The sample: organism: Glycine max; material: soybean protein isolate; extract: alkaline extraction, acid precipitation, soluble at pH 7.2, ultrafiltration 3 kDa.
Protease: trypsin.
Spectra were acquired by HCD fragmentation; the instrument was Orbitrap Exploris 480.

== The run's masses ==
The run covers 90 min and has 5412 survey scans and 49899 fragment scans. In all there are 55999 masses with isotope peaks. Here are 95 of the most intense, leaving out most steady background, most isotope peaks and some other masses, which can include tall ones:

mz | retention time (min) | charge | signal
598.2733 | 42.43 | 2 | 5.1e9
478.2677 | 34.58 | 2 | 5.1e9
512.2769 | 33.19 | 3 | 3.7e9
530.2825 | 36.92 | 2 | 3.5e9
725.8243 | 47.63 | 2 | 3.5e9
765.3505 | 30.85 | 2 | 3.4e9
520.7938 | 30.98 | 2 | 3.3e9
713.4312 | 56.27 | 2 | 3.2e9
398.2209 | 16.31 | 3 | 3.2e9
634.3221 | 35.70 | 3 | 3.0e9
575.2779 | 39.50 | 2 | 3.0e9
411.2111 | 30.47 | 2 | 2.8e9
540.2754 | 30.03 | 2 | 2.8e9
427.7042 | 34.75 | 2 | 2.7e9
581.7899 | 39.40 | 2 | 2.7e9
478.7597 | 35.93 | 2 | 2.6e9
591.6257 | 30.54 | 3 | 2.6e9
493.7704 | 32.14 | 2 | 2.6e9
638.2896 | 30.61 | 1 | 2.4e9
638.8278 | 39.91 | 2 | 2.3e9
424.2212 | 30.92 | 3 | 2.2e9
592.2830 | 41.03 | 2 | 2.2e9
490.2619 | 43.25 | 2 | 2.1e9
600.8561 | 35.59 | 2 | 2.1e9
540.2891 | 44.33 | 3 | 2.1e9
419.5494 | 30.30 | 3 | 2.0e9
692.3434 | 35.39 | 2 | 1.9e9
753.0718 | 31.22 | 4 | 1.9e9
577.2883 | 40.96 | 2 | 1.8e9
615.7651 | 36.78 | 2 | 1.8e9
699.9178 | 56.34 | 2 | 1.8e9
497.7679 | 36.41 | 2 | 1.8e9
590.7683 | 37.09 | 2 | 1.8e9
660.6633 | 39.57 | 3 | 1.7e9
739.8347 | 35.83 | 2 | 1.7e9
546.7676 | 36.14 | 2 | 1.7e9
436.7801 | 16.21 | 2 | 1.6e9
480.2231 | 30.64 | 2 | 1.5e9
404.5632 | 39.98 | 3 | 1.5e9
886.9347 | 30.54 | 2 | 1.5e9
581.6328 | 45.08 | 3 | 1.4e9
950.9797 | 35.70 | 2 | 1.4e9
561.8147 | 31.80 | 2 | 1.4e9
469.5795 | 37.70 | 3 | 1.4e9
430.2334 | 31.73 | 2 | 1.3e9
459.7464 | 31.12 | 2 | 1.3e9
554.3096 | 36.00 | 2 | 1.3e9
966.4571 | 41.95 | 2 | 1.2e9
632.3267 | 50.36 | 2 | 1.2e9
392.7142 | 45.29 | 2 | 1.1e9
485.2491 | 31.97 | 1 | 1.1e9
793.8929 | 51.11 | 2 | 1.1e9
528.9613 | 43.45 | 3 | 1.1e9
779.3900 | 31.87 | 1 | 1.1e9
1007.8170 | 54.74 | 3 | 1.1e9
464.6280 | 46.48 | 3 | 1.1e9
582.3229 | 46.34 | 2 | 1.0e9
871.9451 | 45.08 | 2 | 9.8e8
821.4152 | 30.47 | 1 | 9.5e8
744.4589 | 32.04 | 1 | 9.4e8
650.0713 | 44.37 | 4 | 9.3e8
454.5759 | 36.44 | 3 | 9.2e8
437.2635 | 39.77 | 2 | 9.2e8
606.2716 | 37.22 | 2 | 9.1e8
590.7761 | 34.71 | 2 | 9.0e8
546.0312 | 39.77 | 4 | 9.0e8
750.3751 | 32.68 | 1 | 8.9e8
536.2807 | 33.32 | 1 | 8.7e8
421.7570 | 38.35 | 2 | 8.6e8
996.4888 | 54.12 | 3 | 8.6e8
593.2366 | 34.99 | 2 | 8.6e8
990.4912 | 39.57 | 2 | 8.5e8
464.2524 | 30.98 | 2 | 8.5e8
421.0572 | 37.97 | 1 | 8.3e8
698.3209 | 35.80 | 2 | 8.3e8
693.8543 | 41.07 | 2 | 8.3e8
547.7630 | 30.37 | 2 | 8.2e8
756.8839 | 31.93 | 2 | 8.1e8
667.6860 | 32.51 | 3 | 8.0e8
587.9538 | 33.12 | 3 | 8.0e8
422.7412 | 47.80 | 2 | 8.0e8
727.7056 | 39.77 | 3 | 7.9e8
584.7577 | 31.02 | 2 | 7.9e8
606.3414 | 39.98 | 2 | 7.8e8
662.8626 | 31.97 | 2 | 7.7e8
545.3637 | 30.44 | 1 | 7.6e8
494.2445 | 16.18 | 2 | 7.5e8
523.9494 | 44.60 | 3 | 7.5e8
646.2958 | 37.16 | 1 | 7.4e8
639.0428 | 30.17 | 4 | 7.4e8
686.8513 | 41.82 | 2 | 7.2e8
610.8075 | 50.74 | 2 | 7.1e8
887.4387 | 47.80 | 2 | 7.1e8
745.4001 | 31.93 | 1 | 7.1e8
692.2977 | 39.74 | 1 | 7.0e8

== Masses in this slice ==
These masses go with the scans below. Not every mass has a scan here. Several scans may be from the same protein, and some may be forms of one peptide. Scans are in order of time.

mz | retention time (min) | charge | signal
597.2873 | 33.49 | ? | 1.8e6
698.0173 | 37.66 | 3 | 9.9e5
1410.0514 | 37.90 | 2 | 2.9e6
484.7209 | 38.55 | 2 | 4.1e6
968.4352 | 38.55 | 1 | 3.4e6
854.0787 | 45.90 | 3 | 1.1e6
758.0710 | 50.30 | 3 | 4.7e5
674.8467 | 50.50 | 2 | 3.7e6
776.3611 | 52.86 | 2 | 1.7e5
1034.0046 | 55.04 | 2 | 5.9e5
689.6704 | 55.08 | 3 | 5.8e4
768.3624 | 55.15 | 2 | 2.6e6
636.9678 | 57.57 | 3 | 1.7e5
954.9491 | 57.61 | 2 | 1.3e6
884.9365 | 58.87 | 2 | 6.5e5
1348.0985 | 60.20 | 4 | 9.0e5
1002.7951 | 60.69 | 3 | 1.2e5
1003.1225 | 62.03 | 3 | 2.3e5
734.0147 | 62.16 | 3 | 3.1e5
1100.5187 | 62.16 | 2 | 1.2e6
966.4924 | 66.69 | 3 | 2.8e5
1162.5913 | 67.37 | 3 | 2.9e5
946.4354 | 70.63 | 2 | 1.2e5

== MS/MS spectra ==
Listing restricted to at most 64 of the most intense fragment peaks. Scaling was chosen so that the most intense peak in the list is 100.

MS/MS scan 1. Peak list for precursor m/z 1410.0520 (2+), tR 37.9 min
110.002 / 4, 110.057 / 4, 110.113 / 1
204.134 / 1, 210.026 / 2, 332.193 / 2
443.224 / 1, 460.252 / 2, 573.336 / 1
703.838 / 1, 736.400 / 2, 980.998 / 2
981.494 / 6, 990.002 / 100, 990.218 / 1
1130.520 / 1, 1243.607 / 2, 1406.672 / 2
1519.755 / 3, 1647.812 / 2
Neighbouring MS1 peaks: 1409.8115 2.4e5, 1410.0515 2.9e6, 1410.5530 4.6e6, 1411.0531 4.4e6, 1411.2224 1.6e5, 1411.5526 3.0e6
Fragment matches: no assignments
Suggested sequence: no peptide assigned

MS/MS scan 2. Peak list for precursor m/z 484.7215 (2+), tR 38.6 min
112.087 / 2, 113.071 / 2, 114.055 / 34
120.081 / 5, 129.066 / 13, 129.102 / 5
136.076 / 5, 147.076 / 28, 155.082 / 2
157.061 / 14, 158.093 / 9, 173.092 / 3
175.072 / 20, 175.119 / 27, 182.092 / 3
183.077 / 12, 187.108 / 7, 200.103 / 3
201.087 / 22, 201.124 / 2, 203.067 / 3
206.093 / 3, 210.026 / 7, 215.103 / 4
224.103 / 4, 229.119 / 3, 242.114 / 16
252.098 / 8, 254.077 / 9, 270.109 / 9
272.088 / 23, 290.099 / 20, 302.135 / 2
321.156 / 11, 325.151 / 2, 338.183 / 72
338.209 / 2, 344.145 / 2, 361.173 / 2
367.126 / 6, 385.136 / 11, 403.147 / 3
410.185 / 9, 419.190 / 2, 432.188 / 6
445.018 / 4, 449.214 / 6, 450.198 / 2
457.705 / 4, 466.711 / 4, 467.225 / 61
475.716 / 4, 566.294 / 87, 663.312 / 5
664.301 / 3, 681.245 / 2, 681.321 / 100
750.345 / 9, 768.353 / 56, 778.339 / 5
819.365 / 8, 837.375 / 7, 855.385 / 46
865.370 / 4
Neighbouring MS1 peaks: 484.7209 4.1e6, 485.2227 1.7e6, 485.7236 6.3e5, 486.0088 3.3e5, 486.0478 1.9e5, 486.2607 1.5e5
Fragment matches: 681.321 -> y5, 566.294 -> y4, 338.183 -> y2, 467.225 -> y3, 768.353 -> y6, 855.385 -> y7, 114.055 -> b1, 147.076 -> int(SS-CO), 175.119 -> y1, 272.088 -> int(SSD-H2O), 201.087 -> b2, 290.099 -> int(SSD), 175.072 -> int(SS), 157.061 -> int(SS-H2O), 183.077 -> b2-H2O, 385.136 -> b4-H2O, 321.156 -> y2-NH3, 158.093 -> y1-NH3, 750.345 -> y6-H2O, 270.109 -> b3-H2O, 187.108 -> int(DV-CO), 837.375 -> y7-H2O, 449.214 -> y3-H2O, 136.076 -> imm Y, 663.312 -> y5-H2O, 215.103 -> int(DV), 475.716 -> precursor-H2O 2+, 229.119 -> int(VE), 664.301 -> y5-NH3, 203.067 -> int(SD), 173.092 -> a2, 403.147 -> b4, 112.087 -> imm R-NH3, 344.145 -> int(DVE), 450.198 -> y3-NH3, 201.124 -> int(VE-CO), 419.190 -> y7-H2O 2+, 302.135 -> int(SDV)
Suggested sequence: [Acetyl]-ASSDVEYR
Confidence in the match: good

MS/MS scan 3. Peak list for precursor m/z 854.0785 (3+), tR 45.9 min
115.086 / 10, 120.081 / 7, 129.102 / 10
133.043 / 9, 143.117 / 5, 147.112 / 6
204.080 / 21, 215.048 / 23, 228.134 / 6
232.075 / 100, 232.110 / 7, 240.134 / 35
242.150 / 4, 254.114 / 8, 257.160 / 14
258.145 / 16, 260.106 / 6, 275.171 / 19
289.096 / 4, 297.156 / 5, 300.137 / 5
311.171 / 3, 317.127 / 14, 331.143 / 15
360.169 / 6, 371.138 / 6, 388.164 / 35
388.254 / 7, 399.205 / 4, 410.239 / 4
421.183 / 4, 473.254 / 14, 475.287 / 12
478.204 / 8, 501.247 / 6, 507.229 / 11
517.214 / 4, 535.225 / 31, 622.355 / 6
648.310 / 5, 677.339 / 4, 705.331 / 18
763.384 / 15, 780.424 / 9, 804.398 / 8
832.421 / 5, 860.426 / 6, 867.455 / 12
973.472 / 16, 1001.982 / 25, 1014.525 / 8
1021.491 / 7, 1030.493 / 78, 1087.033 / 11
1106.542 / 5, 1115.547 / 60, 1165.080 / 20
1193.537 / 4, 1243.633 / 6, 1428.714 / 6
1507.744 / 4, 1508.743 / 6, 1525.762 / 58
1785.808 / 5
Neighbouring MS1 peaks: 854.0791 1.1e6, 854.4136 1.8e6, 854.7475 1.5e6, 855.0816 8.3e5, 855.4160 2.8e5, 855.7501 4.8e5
Fragment matches: 232.075 -> b2, 1030.493 -> y20 2+, 1115.547 -> y22 2+, 1525.762 -> y14, 388.164 -> b4, 1001.982 -> y19 2+, 204.080 -> a2, 1165.080 -> y23 2+, 275.171 -> y2, 258.145 -> y2-NH3, 973.472 -> y18 2+, 331.143 -> b3, 763.384 -> y14 2+, 317.127 -> int(C[Carbamidomethyl]VG), 473.254 -> a5, 257.160 -> y2-H2O, 475.287 -> y4, 867.455 -> y8, 1087.033 -> y21 2+, 129.102 -> y1-H2O, 780.424 -> y7, 133.043 -> imm C(cam), 1014.525 -> y9, 388.254 -> y3, 120.081 -> imm F, 232.110 -> int(C[Carbamidomethyl]V-CO), 1021.491 -> y20-H2O 2+, 860.426 -> y16 2+, 260.106 -> int(C[Carbamidomethyl]V), 1508.743 -> y14-NH3, 622.355 -> y5, 1243.633 -> y11, 360.169 -> a4, 1428.714 -> y13, 501.247 -> b5, 147.112 -> y1, 228.134 -> int(GIG), 1106.542 -> y22-H2O 2+, 677.339 -> y12-H2O 2+, 421.183 -> int(PEGH), 1507.744 -> y14-H2O, 242.150 -> int(IQ)
Suggested sequence: AC[Carbamidomethyl]VGIGGPEGHPGQQTFSGTFSIQK
Confidence in the match: firm

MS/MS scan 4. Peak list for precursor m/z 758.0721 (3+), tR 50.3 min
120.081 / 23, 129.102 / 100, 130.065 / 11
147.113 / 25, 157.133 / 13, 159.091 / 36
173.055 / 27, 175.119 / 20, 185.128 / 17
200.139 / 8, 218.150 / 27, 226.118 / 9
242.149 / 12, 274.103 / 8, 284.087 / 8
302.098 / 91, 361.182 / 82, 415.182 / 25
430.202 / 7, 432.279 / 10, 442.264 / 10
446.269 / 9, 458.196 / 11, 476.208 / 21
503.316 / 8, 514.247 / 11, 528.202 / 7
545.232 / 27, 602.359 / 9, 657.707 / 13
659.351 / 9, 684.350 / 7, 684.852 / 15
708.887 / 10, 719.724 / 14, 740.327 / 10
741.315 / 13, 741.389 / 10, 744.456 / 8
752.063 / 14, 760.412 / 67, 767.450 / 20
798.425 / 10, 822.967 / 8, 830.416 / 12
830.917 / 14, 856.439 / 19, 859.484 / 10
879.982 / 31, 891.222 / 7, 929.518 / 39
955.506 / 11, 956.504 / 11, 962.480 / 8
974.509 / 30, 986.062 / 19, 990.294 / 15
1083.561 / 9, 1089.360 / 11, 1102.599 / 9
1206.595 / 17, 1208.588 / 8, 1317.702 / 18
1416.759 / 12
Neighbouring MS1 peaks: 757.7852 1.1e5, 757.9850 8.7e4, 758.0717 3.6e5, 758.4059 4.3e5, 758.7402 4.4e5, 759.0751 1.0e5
Fragment matches: 129.102 -> y1-H2O, 302.098 -> b3, 929.518 -> y18 2+, 879.982 -> y17 2+, 974.509 -> y9, 173.055 -> b2, 218.150 -> y2, 415.182 -> b4, 147.113 -> y1, 856.439 -> b8, 986.062 -> y19 2+, 1317.702 -> y13, 185.128 -> int(IA), 752.063 -> precursor-H2O 3+, 719.724 -> y21 3+, 157.133 -> int(IA-CO), 657.707 -> y19 3+, 1416.759 -> y14, 242.149 -> int(LQ), 956.504 -> y9-H2O, 955.506 -> b9, 514.247 -> b5, 432.279 -> y4, 442.264 -> int(VDKV), 708.887 -> y14 2+, 859.484 -> y8, 659.351 -> y13 2+, 1102.599 -> y10, 1083.561 -> b11, 503.316 -> y5, 274.103 -> a3, 962.480 -> b19-H2O 2+, 200.139 -> y2-H2O, 744.456 -> y7, 284.087 -> b3-H2O
Suggested sequence: DGEIVDKVVGASKDDLQATIAK
Confidence in the match: firm

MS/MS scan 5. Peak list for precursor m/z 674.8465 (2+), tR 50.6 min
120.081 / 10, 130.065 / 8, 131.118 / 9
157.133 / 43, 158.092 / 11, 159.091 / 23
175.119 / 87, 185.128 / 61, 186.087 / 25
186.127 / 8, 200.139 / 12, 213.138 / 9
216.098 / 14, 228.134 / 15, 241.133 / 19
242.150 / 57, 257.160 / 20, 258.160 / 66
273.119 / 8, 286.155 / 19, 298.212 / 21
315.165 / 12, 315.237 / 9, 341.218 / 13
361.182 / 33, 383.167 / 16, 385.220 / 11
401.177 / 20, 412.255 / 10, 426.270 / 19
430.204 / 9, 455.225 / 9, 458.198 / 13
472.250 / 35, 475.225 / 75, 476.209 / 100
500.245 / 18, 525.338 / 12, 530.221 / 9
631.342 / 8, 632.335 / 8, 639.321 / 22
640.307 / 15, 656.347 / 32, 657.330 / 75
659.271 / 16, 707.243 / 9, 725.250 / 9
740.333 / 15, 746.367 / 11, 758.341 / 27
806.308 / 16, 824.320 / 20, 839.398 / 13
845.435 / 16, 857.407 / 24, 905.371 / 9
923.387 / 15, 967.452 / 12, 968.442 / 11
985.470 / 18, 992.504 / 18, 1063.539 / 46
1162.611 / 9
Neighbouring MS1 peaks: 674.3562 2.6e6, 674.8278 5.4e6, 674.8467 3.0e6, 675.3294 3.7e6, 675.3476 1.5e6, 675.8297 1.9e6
Fragment matches: 258.160 -> a2, 1063.539 -> y9, 159.091 -> imm W, 257.160 -> y2-H2O, 286.155 -> b2, 992.504 -> y8, 845.435 -> y7, 746.367 -> y6, 120.081 -> imm F, 1162.611 -> y10, 631.342 -> y5
Suggested sequence: WVAFVDNEIQK
Confidence in the match: firm

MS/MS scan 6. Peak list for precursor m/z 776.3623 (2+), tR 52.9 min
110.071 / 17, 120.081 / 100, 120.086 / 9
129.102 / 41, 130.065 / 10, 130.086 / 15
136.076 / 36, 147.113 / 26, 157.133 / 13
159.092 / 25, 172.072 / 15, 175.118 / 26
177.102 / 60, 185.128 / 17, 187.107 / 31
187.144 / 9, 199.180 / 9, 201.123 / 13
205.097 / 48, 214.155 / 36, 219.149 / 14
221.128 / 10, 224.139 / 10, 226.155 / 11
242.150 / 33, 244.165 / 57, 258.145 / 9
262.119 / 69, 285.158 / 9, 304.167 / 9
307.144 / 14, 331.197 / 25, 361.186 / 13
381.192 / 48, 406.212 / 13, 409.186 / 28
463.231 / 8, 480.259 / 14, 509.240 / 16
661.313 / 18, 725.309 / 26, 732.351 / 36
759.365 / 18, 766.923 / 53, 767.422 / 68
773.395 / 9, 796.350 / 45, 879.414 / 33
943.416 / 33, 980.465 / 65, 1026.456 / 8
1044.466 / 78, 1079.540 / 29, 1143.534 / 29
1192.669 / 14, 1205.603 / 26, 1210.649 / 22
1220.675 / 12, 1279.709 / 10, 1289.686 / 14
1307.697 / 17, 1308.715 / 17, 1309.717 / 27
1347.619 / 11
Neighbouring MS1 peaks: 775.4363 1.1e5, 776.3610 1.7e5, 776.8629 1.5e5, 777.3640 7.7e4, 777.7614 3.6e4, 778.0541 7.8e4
Fragment matches: 120.081 -> imm F, 1044.466 -> y9, 262.119 -> b3, 980.465 -> y9-CH4SO, 177.102 -> a2, 381.192 -> a4, 205.097 -> b2, 796.350 -> y7, 129.102 -> y1-H2O, 732.351 -> y7-CH4SO, 879.414 -> y8-CH4SO, 943.416 -> y8, 1143.534 -> y10, 1079.540 -> y10-CH4SO, 409.186 -> b4, 725.309 -> y6, 147.113 -> y1, 661.313 -> y6-CH4SO, 509.240 -> y4, 130.086 -> y1-NH3, 1347.619 -> y12, 304.167 -> int(GFV), 1026.456 -> y9-H2O
Suggested sequence: GFGFVTFASEQSM[Oxidation]K
Confidence in the match: firm

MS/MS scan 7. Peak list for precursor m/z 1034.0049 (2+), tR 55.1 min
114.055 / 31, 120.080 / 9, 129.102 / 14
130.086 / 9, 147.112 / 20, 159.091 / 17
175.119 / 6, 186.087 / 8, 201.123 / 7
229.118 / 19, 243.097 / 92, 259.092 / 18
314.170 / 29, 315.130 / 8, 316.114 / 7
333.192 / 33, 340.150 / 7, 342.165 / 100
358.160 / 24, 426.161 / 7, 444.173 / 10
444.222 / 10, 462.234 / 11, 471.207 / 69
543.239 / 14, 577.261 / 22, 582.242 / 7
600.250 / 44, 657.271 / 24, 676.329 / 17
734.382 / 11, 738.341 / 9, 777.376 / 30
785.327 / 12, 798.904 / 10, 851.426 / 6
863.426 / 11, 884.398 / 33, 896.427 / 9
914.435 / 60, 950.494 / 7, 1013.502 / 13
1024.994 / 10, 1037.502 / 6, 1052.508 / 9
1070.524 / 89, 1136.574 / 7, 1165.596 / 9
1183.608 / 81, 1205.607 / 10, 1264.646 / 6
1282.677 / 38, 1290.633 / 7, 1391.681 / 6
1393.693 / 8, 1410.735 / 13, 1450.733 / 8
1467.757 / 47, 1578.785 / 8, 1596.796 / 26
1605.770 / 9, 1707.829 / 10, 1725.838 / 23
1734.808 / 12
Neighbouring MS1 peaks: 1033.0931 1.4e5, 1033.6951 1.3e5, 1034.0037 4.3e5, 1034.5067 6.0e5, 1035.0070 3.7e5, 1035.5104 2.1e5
Fragment matches: 342.165 -> b3, 243.097 -> b2, 1070.524 -> y9, 1183.608 -> y10, 471.207 -> b4, 914.435 -> y7, 1467.757 -> y13, 600.250 -> b5, 1282.677 -> y11, 333.192 -> y2, 884.398 -> b8, 114.055 -> b1, 777.376 -> y6, 314.170 -> a3, 1596.796 -> y14, 657.271 -> b6, 358.160 -> int(EVE), 1725.838 -> y15, 577.261 -> y4, 147.112 -> y1, 229.118 -> int(EV), 259.092 -> int(EE), 159.091 -> imm W, 676.329 -> y5, 129.102 -> y1-H2O, 1013.502 -> y8, 1410.735 -> y12, 1734.808 -> b16, 785.327 -> b7, 462.234 -> y3, 734.382 -> y13 2+, 863.426 -> y15 2+, 444.173 -> int(EEGQ), 1707.829 -> y15-H2O, 1024.994 -> precursor-H2O 2+, 444.222 -> y3-H2O, 798.904 -> y14 2+, 896.427 -> y7-H2O, 1165.596 -> y10-H2O, 1052.508 -> y9-H2O, 130.086 -> y1-NH3, 1605.770 -> b15, 315.130 -> int(EGQ), 186.087 -> int(GQ), 1450.733 -> y13-NH3, 1578.785 -> y14-H2O, 1290.633 -> b12, 201.123 -> int(TV), 582.242 -> b5-H2O, 316.114 -> int(EEG), 340.150 -> int(EVE-H2O), 1391.681 -> b13
Suggested sequence: [Acetyl]-AEVEEGQVIGVHTVDEWK
Confidence in the match: firm

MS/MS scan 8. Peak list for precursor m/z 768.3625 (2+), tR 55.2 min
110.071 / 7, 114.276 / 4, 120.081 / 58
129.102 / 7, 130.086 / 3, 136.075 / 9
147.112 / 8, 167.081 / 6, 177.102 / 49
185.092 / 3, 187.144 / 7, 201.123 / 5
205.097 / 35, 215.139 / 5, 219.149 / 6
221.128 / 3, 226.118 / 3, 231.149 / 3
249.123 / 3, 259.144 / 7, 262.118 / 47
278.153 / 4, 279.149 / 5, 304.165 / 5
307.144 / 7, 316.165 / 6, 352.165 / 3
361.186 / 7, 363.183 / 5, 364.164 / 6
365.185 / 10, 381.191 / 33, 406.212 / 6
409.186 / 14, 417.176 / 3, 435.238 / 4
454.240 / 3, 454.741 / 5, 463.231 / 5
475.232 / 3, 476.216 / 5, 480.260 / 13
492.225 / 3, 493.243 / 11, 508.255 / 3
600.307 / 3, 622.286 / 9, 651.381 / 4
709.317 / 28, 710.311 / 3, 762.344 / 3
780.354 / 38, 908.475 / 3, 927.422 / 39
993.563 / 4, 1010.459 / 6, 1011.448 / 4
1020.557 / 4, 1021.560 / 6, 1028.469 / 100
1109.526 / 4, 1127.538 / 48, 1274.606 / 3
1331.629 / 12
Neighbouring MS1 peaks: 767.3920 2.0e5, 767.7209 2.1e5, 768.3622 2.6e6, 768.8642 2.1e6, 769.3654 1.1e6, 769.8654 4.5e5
Compared with scan 6, this peptide measures about 16.00 Da lighter. Recurring here: scan 6's b2, b3, b4 and y1. Shifted by that mass: that scan's y4 to 493.243, y6 to 709.317, y7 to 780.354, y8 to 927.422, y9 to 1028.469.
Fragment matches: 1028.469 -> y9, 120.081 -> imm F, 177.102 -> a2, 1127.538 -> y10, 262.118 -> b3, 927.422 -> y8, 780.354 -> y7, 205.097 -> b2, 381.191 -> a4, 709.317 -> y6, 409.186 -> b4, 480.260 -> a5, 1331.629 -> y12, 493.243 -> y4, 365.185 -> y3, 622.286 -> y5, 147.112 -> y1, 129.102 -> y1-H2O, 1010.459 -> y9-H2O, 304.165 -> int(GFV), 476.216 -> y4-NH3, 201.123 -> int(VT), 278.153 -> y2, 1011.448 -> y9-NH3, 1109.526 -> y10-H2O, 130.086 -> y1-NH3, 1274.606 -> y11, 352.165 -> int(FGF), 508.255 -> b5, 249.123 -> int(TF), 475.232 -> y4-H2O, 762.344 -> y7-H2O, 221.128 -> int(TF-CO)
Suggested sequence: GFGFVTFASEQSMK
Confidence in the match: firm

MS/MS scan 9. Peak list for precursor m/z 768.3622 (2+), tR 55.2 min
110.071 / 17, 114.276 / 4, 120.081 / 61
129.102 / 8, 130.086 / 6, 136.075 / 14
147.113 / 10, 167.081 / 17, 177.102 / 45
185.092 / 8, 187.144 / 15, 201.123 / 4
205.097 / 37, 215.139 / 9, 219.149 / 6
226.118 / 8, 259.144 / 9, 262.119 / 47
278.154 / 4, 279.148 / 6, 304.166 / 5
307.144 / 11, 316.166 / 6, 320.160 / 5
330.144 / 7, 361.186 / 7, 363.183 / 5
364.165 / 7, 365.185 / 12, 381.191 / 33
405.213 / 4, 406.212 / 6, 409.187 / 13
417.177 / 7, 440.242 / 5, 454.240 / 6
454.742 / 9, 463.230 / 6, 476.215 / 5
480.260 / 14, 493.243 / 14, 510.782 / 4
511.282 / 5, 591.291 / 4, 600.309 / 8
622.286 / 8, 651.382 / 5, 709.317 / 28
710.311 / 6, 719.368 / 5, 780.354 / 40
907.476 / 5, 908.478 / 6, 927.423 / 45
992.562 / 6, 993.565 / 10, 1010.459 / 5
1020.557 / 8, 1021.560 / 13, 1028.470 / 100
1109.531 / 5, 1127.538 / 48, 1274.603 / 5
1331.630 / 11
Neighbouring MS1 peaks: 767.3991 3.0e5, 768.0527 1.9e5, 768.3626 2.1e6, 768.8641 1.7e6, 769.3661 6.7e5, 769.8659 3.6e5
The same precursor as scan 8 and at about the same time. Recurring here: scan 8's y5, y6, y7, y8, y9, y10, y11 and y12.
Fragment matches: 1028.470 -> y9, 120.081 -> imm F, 1127.538 -> y10, 262.119 -> b3, 177.102 -> a2, 927.423 -> y8, 780.354 -> y7, 205.097 -> b2, 381.191 -> a4, 709.317 -> y6, 493.243 -> y4, 409.187 -> b4, 365.185 -> y3, 1331.630 -> y12, 147.113 -> y1, 622.286 -> y5, 129.102 -> y1-H2O, 130.086 -> y1-NH3, 304.166 -> int(GFV), 476.215 -> y4-NH3, 1010.459 -> y9-H2O, 1274.603 -> y11, 1109.531 -> y10-H2O, 320.160 -> int(TFA), 201.123 -> int(VT), 278.154 -> y2, 591.291 -> b6-H2O, 405.213 -> int(GFVT)
Suggested sequence: GFGFVTFASEQSMK
Confidence in the match: firm

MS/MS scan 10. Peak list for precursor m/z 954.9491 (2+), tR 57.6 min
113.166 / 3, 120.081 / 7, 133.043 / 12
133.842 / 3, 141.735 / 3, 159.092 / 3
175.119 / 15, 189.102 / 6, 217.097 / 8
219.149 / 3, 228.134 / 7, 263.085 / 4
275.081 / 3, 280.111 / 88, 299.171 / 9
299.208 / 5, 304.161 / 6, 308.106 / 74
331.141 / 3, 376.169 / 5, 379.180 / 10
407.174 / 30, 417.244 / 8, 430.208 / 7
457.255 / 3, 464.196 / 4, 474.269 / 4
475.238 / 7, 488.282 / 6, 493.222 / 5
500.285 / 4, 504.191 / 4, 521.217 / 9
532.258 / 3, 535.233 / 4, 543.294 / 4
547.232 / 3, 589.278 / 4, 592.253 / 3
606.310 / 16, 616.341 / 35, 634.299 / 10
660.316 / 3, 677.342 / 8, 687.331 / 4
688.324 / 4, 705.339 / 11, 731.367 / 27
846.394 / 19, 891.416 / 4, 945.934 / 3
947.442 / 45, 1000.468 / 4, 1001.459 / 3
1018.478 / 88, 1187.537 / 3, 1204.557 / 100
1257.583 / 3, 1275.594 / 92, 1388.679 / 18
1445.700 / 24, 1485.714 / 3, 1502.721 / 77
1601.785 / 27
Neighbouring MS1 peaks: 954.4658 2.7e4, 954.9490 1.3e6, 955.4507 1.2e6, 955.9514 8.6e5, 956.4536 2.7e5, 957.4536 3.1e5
Fragment matches: 1204.557 -> y10, 1275.594 -> y11, 280.111 -> a2, 1018.478 -> y9, 1502.721 -> y14, 308.106 -> b2, 947.442 -> y8, 616.341 -> y5, 407.174 -> b3, 731.367 -> y6, 1601.785 -> y15, 1445.700 -> y13, 846.394 -> y7, 1388.679 -> y12, 606.310 -> a6, 175.119 -> y1, 133.043 -> a1, 705.339 -> b7, 634.299 -> b6, 379.180 -> a3, 299.171 -> int(GGLA), 521.217 -> b5, 417.244 -> y3, 677.342 -> a7, 430.208 -> int(AWAT), 120.081 -> imm F, 228.134 -> int(GGL), 304.161 -> y2, 488.282 -> y4, 493.222 -> a5, 687.331 -> b7-H2O, 464.196 -> b4, 891.416 -> b8, 1000.468 -> y9-H2O, 159.092 -> imm W, 1257.583 -> y11-H2O, 1187.537 -> y10-NH3, 945.934 -> precursor-H2O 2+, 1001.459 -> y9-NH3
Suggested sequence: C[Carbamidomethyl]FVGGLAWATDDQALER
Confidence in the match: firm

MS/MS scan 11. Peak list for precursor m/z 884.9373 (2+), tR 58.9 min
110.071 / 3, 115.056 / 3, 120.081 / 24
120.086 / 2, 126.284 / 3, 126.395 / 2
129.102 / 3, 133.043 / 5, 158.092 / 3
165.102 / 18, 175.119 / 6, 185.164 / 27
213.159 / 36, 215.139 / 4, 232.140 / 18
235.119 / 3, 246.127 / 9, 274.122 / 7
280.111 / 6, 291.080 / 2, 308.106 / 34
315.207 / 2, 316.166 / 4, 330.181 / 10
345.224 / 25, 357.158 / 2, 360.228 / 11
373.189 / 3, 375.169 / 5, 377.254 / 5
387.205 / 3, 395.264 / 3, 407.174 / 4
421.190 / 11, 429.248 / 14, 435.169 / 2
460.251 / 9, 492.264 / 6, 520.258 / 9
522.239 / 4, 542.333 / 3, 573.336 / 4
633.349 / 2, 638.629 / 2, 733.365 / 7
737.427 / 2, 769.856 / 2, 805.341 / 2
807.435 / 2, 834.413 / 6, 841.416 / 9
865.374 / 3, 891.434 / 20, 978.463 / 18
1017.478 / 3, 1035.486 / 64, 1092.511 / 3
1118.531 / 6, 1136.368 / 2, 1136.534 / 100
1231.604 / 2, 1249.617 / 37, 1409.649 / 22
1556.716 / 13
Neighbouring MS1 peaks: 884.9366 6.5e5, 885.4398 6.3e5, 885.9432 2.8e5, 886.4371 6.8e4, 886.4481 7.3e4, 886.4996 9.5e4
Fragment matches: 1136.534 -> y11, 1035.486 -> y10, 1249.617 -> y12, 213.159 -> b2, 308.106 -> int(FC[Carbamidomethyl]), 185.164 -> a2, 345.224 -> y3, 120.081 -> imm F, 1409.649 -> y13, 891.434 -> y8, 978.463 -> y9, 232.140 -> y2, 1556.716 -> y14, 421.190 -> int(FC[Carbamidomethyl]I), 360.228 -> b3, 520.258 -> b4, 460.251 -> y4, 246.127 -> int(C[Carbamidomethyl]I-CO), 733.365 -> y6, 274.122 -> int(C[Carbamidomethyl]I), 834.413 -> y7, 492.264 -> a4, 175.119 -> y1, 280.111 -> int(FC[Carbamidomethyl]-CO), 1118.531 -> y11-H2O, 375.169 -> int(C[Carbamidomethyl]IT), 133.043 -> imm C(cam), 215.139 -> int(IT), 407.174 -> int(VFC[Carbamidomethyl]), 573.336 -> y5, 522.239 -> int(FC[Carbamidomethyl]IT), 1017.478 -> y10-H2O, 158.092 -> y1-NH3, 1231.604 -> y12-H2O, 769.856 -> y14-H2O 2+, 357.158 -> int(C[Carbamidomethyl]IT-H2O)
Suggested sequence: LVFC[Carbamidomethyl]ITGSGTC[Carbamidomethyl]LDIGR
Confidence in the match: firm

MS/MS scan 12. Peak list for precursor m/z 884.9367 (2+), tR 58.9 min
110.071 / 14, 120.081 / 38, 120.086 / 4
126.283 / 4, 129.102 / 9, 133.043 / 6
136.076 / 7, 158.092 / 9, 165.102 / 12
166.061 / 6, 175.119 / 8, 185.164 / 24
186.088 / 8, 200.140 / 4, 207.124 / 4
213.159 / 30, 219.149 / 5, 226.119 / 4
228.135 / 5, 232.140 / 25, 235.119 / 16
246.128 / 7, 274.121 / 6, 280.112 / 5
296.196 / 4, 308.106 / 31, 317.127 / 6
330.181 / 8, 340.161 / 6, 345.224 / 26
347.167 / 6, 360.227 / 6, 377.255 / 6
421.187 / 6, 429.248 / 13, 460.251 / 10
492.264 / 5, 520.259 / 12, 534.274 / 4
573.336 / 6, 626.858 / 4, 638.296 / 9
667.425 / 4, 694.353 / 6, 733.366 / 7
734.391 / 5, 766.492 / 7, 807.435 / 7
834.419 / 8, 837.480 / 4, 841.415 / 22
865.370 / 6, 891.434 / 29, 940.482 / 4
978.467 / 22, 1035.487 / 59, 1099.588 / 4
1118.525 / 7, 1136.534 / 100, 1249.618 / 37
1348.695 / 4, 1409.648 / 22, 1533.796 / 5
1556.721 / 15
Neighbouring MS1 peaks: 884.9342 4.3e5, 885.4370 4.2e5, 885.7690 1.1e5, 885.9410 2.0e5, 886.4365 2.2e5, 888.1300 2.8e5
The same precursor as scan 11 and at about the same time. Recurring here: that scan's y7, y8, y9, y10, y11, y12, y13 and y14.
Fragment matches: 1136.534 -> y11, 1035.487 -> y10, 120.081 -> imm F, 1249.618 -> y12, 308.106 -> int(FC[Carbamidomethyl]), 213.159 -> b2, 891.434 -> y8, 345.224 -> y3, 232.140 -> y2, 185.164 -> a2, 1409.648 -> y13, 978.467 -> y9, 1556.721 -> y14, 520.259 -> b4, 460.251 -> y4, 158.092 -> y1-NH3, 175.119 -> y1, 834.419 -> y7, 733.366 -> y6, 1118.525 -> y11-H2O, 246.128 -> int(C[Carbamidomethyl]I-CO), 133.043 -> imm C(cam), 421.187 -> int(FC[Carbamidomethyl]I), 573.336 -> y5, 360.227 -> b3, 274.121 -> int(C[Carbamidomethyl]I), 734.391 -> b6, 280.112 -> int(FC[Carbamidomethyl]-CO), 492.264 -> a4
Suggested sequence: LVFC[Carbamidomethyl]ITGSGTC[Carbamidomethyl]LDIGR
Confidence in the match: firm

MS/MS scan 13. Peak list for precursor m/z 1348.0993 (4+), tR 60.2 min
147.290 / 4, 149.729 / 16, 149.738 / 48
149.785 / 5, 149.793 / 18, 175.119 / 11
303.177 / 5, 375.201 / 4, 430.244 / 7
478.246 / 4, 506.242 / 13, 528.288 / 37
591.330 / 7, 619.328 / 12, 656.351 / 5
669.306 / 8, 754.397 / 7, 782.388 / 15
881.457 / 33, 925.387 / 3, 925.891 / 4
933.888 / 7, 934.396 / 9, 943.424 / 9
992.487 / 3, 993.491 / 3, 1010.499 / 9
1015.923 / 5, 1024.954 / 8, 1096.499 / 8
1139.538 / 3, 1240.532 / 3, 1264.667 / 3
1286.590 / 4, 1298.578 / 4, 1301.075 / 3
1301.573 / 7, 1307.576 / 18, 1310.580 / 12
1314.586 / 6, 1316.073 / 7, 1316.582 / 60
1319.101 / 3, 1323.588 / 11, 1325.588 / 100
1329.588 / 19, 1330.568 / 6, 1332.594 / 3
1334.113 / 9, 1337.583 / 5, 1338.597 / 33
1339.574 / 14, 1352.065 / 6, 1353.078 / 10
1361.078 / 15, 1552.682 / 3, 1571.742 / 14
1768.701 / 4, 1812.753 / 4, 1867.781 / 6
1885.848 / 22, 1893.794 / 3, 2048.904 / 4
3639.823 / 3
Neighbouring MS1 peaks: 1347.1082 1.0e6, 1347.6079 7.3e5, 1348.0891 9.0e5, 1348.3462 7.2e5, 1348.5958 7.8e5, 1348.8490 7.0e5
Fragment matches: no assignments
Suggested sequence: unassigned

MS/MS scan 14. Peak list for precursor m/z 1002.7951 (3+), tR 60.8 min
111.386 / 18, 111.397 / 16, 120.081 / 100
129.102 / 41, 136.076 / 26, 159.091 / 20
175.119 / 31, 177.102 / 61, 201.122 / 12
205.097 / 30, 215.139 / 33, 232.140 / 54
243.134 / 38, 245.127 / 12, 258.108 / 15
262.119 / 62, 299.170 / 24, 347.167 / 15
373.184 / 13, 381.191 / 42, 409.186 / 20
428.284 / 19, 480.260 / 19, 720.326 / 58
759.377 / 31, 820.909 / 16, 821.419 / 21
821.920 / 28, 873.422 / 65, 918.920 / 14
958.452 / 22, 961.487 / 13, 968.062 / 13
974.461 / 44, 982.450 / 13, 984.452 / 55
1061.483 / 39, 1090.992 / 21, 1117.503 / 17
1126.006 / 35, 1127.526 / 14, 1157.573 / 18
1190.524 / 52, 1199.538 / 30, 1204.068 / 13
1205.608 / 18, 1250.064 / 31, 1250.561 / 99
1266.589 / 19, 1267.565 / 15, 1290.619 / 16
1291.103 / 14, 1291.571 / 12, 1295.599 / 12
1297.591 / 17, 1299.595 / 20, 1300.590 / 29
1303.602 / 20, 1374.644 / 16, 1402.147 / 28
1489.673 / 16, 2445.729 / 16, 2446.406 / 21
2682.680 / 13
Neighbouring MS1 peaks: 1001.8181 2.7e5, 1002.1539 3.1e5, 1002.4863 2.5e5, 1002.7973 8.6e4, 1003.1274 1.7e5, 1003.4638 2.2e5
Fragment matches: no assignments
Suggested sequence: no confident match

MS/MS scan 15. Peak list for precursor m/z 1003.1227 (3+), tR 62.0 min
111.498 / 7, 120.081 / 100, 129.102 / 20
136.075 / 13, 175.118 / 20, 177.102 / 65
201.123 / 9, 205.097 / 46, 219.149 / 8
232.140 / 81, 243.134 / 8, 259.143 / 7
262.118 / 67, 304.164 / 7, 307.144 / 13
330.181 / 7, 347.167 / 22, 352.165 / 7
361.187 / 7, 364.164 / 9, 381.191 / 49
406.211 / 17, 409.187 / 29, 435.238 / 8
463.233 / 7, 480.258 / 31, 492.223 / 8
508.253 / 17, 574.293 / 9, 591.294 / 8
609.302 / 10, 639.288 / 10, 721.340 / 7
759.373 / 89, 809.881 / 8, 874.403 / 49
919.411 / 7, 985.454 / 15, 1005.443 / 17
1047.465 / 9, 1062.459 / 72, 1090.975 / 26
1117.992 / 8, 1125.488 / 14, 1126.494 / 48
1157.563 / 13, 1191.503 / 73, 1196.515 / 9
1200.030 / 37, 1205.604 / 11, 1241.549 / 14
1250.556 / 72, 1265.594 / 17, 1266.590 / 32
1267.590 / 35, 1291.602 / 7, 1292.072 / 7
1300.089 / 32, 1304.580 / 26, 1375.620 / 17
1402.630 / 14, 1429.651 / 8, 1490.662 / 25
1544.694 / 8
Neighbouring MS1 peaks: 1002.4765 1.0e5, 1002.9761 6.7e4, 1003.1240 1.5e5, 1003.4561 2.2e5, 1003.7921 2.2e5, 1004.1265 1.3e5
Relative to scan 8, the neutral mass is about 1471.64 Da heavier. The peaks in common include that scan's b2, b3, b4 and b5.
Fragment matches: 120.081 -> imm F, 759.373 -> y7, 232.140 -> y2, 1191.503 -> y11, 1062.459 -> y10, 1250.556 -> y23 2+, 262.118 -> b3, 177.102 -> a2, 874.403 -> y8, 381.191 -> a4, 1126.494 -> y21 2+, 205.097 -> b2, 1200.030 -> y22 2+, 1300.089 -> y24 2+, 480.258 -> a5, 409.187 -> b4, 1090.975 -> y20 2+, 1304.580 -> y12, 1490.662 -> y14, 347.167 -> y3, 175.118 -> y1, 508.253 -> b5, 1375.620 -> y13, 1005.443 -> y9, 1241.549 -> b12-NH3, 609.302 -> b6, 201.123 -> int(VT), 1047.465 -> y19 2+, 574.293 -> y5, 1117.992 -> y21-NH3 2+, 591.294 -> b6-H2O, 243.134 -> int(IE), 809.881 -> y15 2+, 352.165 -> int(FGF), 304.164 -> int(GFV)
Suggested sequence: GFGFVTFASEQSMKDAIEGMN[Deamidated]GQNLDGR
Confidence in the match: firm

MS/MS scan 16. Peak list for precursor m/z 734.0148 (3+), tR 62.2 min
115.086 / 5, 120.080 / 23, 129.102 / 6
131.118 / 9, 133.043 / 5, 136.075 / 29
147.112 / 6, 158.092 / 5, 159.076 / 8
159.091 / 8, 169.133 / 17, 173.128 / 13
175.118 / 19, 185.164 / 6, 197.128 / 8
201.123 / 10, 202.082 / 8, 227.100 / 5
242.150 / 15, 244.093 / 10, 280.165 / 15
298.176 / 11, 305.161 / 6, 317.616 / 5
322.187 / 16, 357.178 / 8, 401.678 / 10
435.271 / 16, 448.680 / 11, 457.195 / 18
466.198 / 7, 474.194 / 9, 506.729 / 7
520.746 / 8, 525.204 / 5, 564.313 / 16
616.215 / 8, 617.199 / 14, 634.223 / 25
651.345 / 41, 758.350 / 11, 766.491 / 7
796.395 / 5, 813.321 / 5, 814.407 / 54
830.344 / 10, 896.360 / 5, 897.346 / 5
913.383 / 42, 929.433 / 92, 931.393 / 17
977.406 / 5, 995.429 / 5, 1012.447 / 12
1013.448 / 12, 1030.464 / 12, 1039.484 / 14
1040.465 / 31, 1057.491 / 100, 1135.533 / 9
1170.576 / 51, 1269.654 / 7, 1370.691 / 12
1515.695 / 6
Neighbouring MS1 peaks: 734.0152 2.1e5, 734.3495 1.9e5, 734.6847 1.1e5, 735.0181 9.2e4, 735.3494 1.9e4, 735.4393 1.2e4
Fragment matches: 1057.491 -> y8, 929.433 -> y7, 814.407 -> y6, 1170.576 -> y9, 913.383 -> b9-H2O, 651.345 -> y5, 1040.465 -> y8-NH3, 136.075 -> imm Y, 634.223 -> b6, 120.080 -> imm F, 175.118 -> y1, 169.133 -> int(PV-CO), 931.393 -> b9, 322.187 -> y2, 435.271 -> y3, 564.313 -> y4, 280.165 -> int(PVT-H2O), 242.150 -> int(LQ), 1039.484 -> y8-H2O, 617.199 -> b6-NH3, 173.128 -> int(VT-CO), 1030.464 -> b10, 1013.448 -> b10-H2O M+1, 1370.691 -> y11, 1012.447 -> b10-H2O, 298.176 -> int(PVT), 244.093 -> int(QD), 201.123 -> int(VT), 830.344 -> b8, 474.194 -> b5, 357.178 -> int(LQD), 197.128 -> int(PV), 616.215 -> b6-H2O, 159.076 -> b2, 202.082 -> int(NS), 1269.654 -> y10, 305.161 -> y2-NH3, 158.092 -> y1-NH3, 133.043 -> imm C(cam), 796.395 -> y6-H2O, 813.321 -> b8-NH3
Suggested sequence: TGNSNC[Carbamidomethyl]PVTVLQDYSEIFR
Confidence in the match: firm

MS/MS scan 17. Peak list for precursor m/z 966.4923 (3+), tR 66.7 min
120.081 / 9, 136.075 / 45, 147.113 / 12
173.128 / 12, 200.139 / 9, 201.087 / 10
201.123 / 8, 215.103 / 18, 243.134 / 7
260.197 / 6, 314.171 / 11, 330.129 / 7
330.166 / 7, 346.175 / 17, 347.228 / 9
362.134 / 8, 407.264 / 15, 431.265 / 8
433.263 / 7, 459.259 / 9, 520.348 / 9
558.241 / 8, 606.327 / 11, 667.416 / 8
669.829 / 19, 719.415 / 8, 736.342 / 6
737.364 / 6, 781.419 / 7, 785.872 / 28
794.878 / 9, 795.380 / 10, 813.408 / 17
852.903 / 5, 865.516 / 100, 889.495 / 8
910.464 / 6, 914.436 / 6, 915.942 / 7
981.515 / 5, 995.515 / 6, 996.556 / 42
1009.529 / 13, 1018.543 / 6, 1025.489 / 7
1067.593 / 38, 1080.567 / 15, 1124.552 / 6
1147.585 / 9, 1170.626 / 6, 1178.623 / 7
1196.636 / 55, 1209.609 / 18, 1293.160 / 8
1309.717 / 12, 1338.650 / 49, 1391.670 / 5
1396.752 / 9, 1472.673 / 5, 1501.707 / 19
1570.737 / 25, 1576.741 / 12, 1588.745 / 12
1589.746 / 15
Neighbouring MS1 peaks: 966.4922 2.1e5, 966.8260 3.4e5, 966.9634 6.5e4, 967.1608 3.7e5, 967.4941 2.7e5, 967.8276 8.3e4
Fragment matches: 865.516 -> y7, 1196.636 -> y10, 1338.650 -> b12, 136.075 -> imm Y, 996.556 -> y8, 1067.593 -> y9, 785.872 -> b14-H2O 2+, 1570.737 -> b14-H2O, 669.829 -> b12 2+, 1501.707 -> b13, 215.103 -> b2, 1209.609 -> b11, 346.175 -> int(PTF), 813.408 -> b7, 407.264 -> y3, 1589.746 -> b14 M+1, 1080.567 -> b10, 1009.529 -> b9, 173.128 -> int(SI-CO), 1309.717 -> y11, 1588.745 -> b14, 147.113 -> y1, 314.171 -> b3, 606.327 -> int(PTFLF), 795.380 -> b14 2+ M+1, 201.087 -> int(AE), 1396.752 -> y12, 459.259 -> int(PTFL), 520.348 -> y4, 120.081 -> imm F, 794.878 -> b14 2+, 558.241 -> b5, 201.123 -> int(SI), 719.415 -> int(PTFLFL), 667.416 -> y5, 915.942 -> b16 2+, 1178.623 -> y10-H2O, 330.129 -> int(DVD), 330.166 -> int(SIE), 243.134 -> int(IE), 433.263 -> y7 2+, 910.464 -> b8, 1170.626 -> y20 2+, 260.197 -> y2
Suggested sequence: VDVDEVRPVAEEYSIEAMPTFLFLK
Confidence in the match: firm

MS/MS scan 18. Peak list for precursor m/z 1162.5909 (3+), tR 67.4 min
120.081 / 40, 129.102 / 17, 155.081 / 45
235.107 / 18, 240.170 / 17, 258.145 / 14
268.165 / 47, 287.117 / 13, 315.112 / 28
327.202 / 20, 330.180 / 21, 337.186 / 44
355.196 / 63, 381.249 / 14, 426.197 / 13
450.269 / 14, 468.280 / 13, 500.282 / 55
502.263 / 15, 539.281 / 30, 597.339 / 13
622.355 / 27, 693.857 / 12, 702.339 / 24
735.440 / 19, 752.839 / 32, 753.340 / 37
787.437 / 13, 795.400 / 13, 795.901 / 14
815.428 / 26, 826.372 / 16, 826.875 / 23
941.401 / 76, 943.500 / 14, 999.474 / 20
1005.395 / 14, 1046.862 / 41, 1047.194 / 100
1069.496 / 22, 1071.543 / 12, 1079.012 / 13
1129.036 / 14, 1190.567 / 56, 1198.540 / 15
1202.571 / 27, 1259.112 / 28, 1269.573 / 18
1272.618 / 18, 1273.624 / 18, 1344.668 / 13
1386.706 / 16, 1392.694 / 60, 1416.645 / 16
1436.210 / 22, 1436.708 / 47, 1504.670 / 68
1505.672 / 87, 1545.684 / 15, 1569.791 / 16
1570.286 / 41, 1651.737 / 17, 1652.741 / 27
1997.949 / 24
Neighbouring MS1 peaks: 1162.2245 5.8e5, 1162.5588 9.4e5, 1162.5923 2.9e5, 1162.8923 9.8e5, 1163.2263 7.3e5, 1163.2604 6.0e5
Fragment matches: 1047.194 -> y29 3+ M+1, 941.401 -> y8, 355.196 -> int(EKP), 1392.694 -> y25 2+, 1436.708 -> y26 2+ M+1, 268.165 -> int(IPG), 337.186 -> int(EKP-H2O), 1046.862 -> y29 3+, 1570.286 -> y29 2+ M+1, 120.081 -> imm F, 1259.112 -> y22 2+, 1202.571 -> y21 2+, 1997.949 -> y17, 1069.496 -> y9, 1436.210 -> y26 2+, 330.180 -> b3-H2O, 999.474 -> y17 2+, 235.107 -> b2, 1269.573 -> y11, 129.102 -> y1-H2O, 1416.645 -> y12, 1569.791 -> y29 2+, 502.263 -> b5, 1198.540 -> y10, 1545.684 -> y13, 381.249 -> int(IPGI), 258.145 -> int(GIS), 1129.036 -> y20 2+, 597.339 -> b6-H2O
Suggested sequence: FSIPGISPGIIFTGTPLEIEFAEKPYC[Carbamidomethyl]AESSK
Confidence in the match: good

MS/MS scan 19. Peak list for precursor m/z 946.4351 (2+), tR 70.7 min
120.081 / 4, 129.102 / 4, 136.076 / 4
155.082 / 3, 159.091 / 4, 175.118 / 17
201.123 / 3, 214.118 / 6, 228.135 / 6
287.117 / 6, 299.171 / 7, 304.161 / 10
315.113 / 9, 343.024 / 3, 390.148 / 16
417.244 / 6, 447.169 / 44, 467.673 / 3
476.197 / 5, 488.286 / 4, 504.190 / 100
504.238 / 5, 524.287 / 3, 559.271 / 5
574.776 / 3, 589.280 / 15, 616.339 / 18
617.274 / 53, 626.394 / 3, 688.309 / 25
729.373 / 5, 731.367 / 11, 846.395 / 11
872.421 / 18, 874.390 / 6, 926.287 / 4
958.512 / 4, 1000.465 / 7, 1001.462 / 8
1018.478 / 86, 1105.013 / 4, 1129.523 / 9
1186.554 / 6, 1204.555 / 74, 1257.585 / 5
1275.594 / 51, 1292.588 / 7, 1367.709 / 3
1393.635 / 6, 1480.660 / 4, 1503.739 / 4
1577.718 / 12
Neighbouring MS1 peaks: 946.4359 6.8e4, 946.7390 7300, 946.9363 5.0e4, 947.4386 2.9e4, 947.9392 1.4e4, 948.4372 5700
Relative to scan 10, the neutral mass is about 17.03 Da lighter. The peaks in common include scan 10's y3, y4, y5, y6, y7, y9, y10 and y11. Moved by the same mass: scan 10's b3 to 390.148, b4 to 447.169, b5 to 504.190, b6 to 617.274, b7 to 688.309.
Fragment matches: 504.190 -> b5, 1018.478 -> y9, 1204.555 -> y10, 617.274 -> b6, 1275.594 -> y11, 447.169 -> b4, 688.309 -> b7, 616.339 -> y5, 175.118 -> y1, 390.148 -> b3, 589.280 -> a6, 846.395 -> y7, 731.367 -> y6, 304.161 -> y2, 1001.462 -> y9-H2O M+1, 1000.465 -> y9-H2O, 299.171 -> int(GGLA), 874.390 -> b8, 214.118 -> int(VGG), 1186.554 -> y10-H2O, 417.244 -> y3, 228.135 -> int(GGL), 476.197 -> a5, 1257.585 -> y11-H2O, 488.286 -> y4, 120.081 -> imm F, 159.091 -> imm W
Suggested sequence: C[Pyro-carbamidomethyl]FVGGLAWATDDQALER
Confidence in the match: fair

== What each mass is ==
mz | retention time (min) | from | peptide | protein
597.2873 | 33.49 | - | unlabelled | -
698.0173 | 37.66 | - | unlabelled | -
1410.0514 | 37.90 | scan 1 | unlabelled | -
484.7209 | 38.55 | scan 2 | [Acetyl]-ASSDVEYR | RRM domain-containing protein (K7LP96)
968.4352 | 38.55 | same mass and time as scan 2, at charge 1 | [Acetyl]-ASSDVEYR | RRM domain-containing protein (K7LP96)
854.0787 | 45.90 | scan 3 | AC[Carbamidomethyl]VGIGGPEGHPGQQTFSGTFSIQK | KTI-2
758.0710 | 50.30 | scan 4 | DGEIVDKVVGASKDDLQATIAK | Thioredoxin domain-containing protein (I1MXZ6)
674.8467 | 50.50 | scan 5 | WVAFVDNEIQK | KTI-2
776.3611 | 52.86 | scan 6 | GFGFVTFASEQSM[Oxidation]K | RRM domain-containing protein (K7LP96)
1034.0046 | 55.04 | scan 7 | [Acetyl]-AEVEEGQVIGVHTVDEWK | Thioredoxin domain-containing protein (I1MXZ6)
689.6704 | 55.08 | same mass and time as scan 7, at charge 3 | [Acetyl]-AEVEEGQVIGVHTVDEWK | Thioredoxin domain-containing protein (I1MXZ6)
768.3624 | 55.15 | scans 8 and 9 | GFGFVTFASEQSMK | RRM domain-containing protein (K7LP96)
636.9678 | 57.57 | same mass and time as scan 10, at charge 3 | C[Carbamidomethyl]FVGGLAWATDDQALER | RRM domain-containing protein (K7LP96)
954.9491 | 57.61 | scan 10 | C[Carbamidomethyl]FVGGLAWATDDQALER | RRM domain-containing protein (K7LP96)
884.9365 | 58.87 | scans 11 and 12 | LVFC[Carbamidomethyl]ITGSGTC[Carbamidomethyl]LDIGR | KTI-2
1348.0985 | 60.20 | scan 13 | unlabelled | -
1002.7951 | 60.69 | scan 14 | unlabelled | -
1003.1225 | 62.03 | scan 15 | GFGFVTFASEQSMKDAIEGMN[Deamidated]GQNLDGR | RRM domain-containing protein (K7LP96)
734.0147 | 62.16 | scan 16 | TGNSNC[Carbamidomethyl]PVTVLQDYSEIFR | KTI-2
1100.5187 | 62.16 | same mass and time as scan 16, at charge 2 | TGNSNC[Carbamidomethyl]PVTVLQDYSEIFR | KTI-2
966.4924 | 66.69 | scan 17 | VDVDEVRPVAEEYSIEAMPTFLFLK | Thioredoxin domain-containing protein (I1MXZ6)
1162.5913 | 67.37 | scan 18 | FSIPGISPGIIFTGTPLEIEFAEKPYC[Carbamidomethyl]AESSK | KTI-2
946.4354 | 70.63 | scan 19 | C[Pyro-carbamidomethyl]FVGGLAWATDDQALER (uncertain) | RRM domain-containing protein (K7LP96), if the peptide is right

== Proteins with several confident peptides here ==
- Scans 2, 6, 8, 9, 10 and 15: 4 peptides of RRM domain-containing protein (LOC100796543, K7LP96). These scans cover residues 2-26 and 50-77 of its 171 residues. Scan 19 may belong here too.
- Scans 3, 5, 11, 12, 16 and 18: 5 peptides of Kunitz trypsin protease inhibitor (KTI-2, B1ACD5). These scans cover residues 60-78, 84-151 and 158-173 of its 211 residues.
- Scans 4, 7 and 17: 3 peptides of Thioredoxin domain-containing protein (LOC100499871, I1MXZ6). These scans cover residues 2-19 and 66-112 of its 123 residues.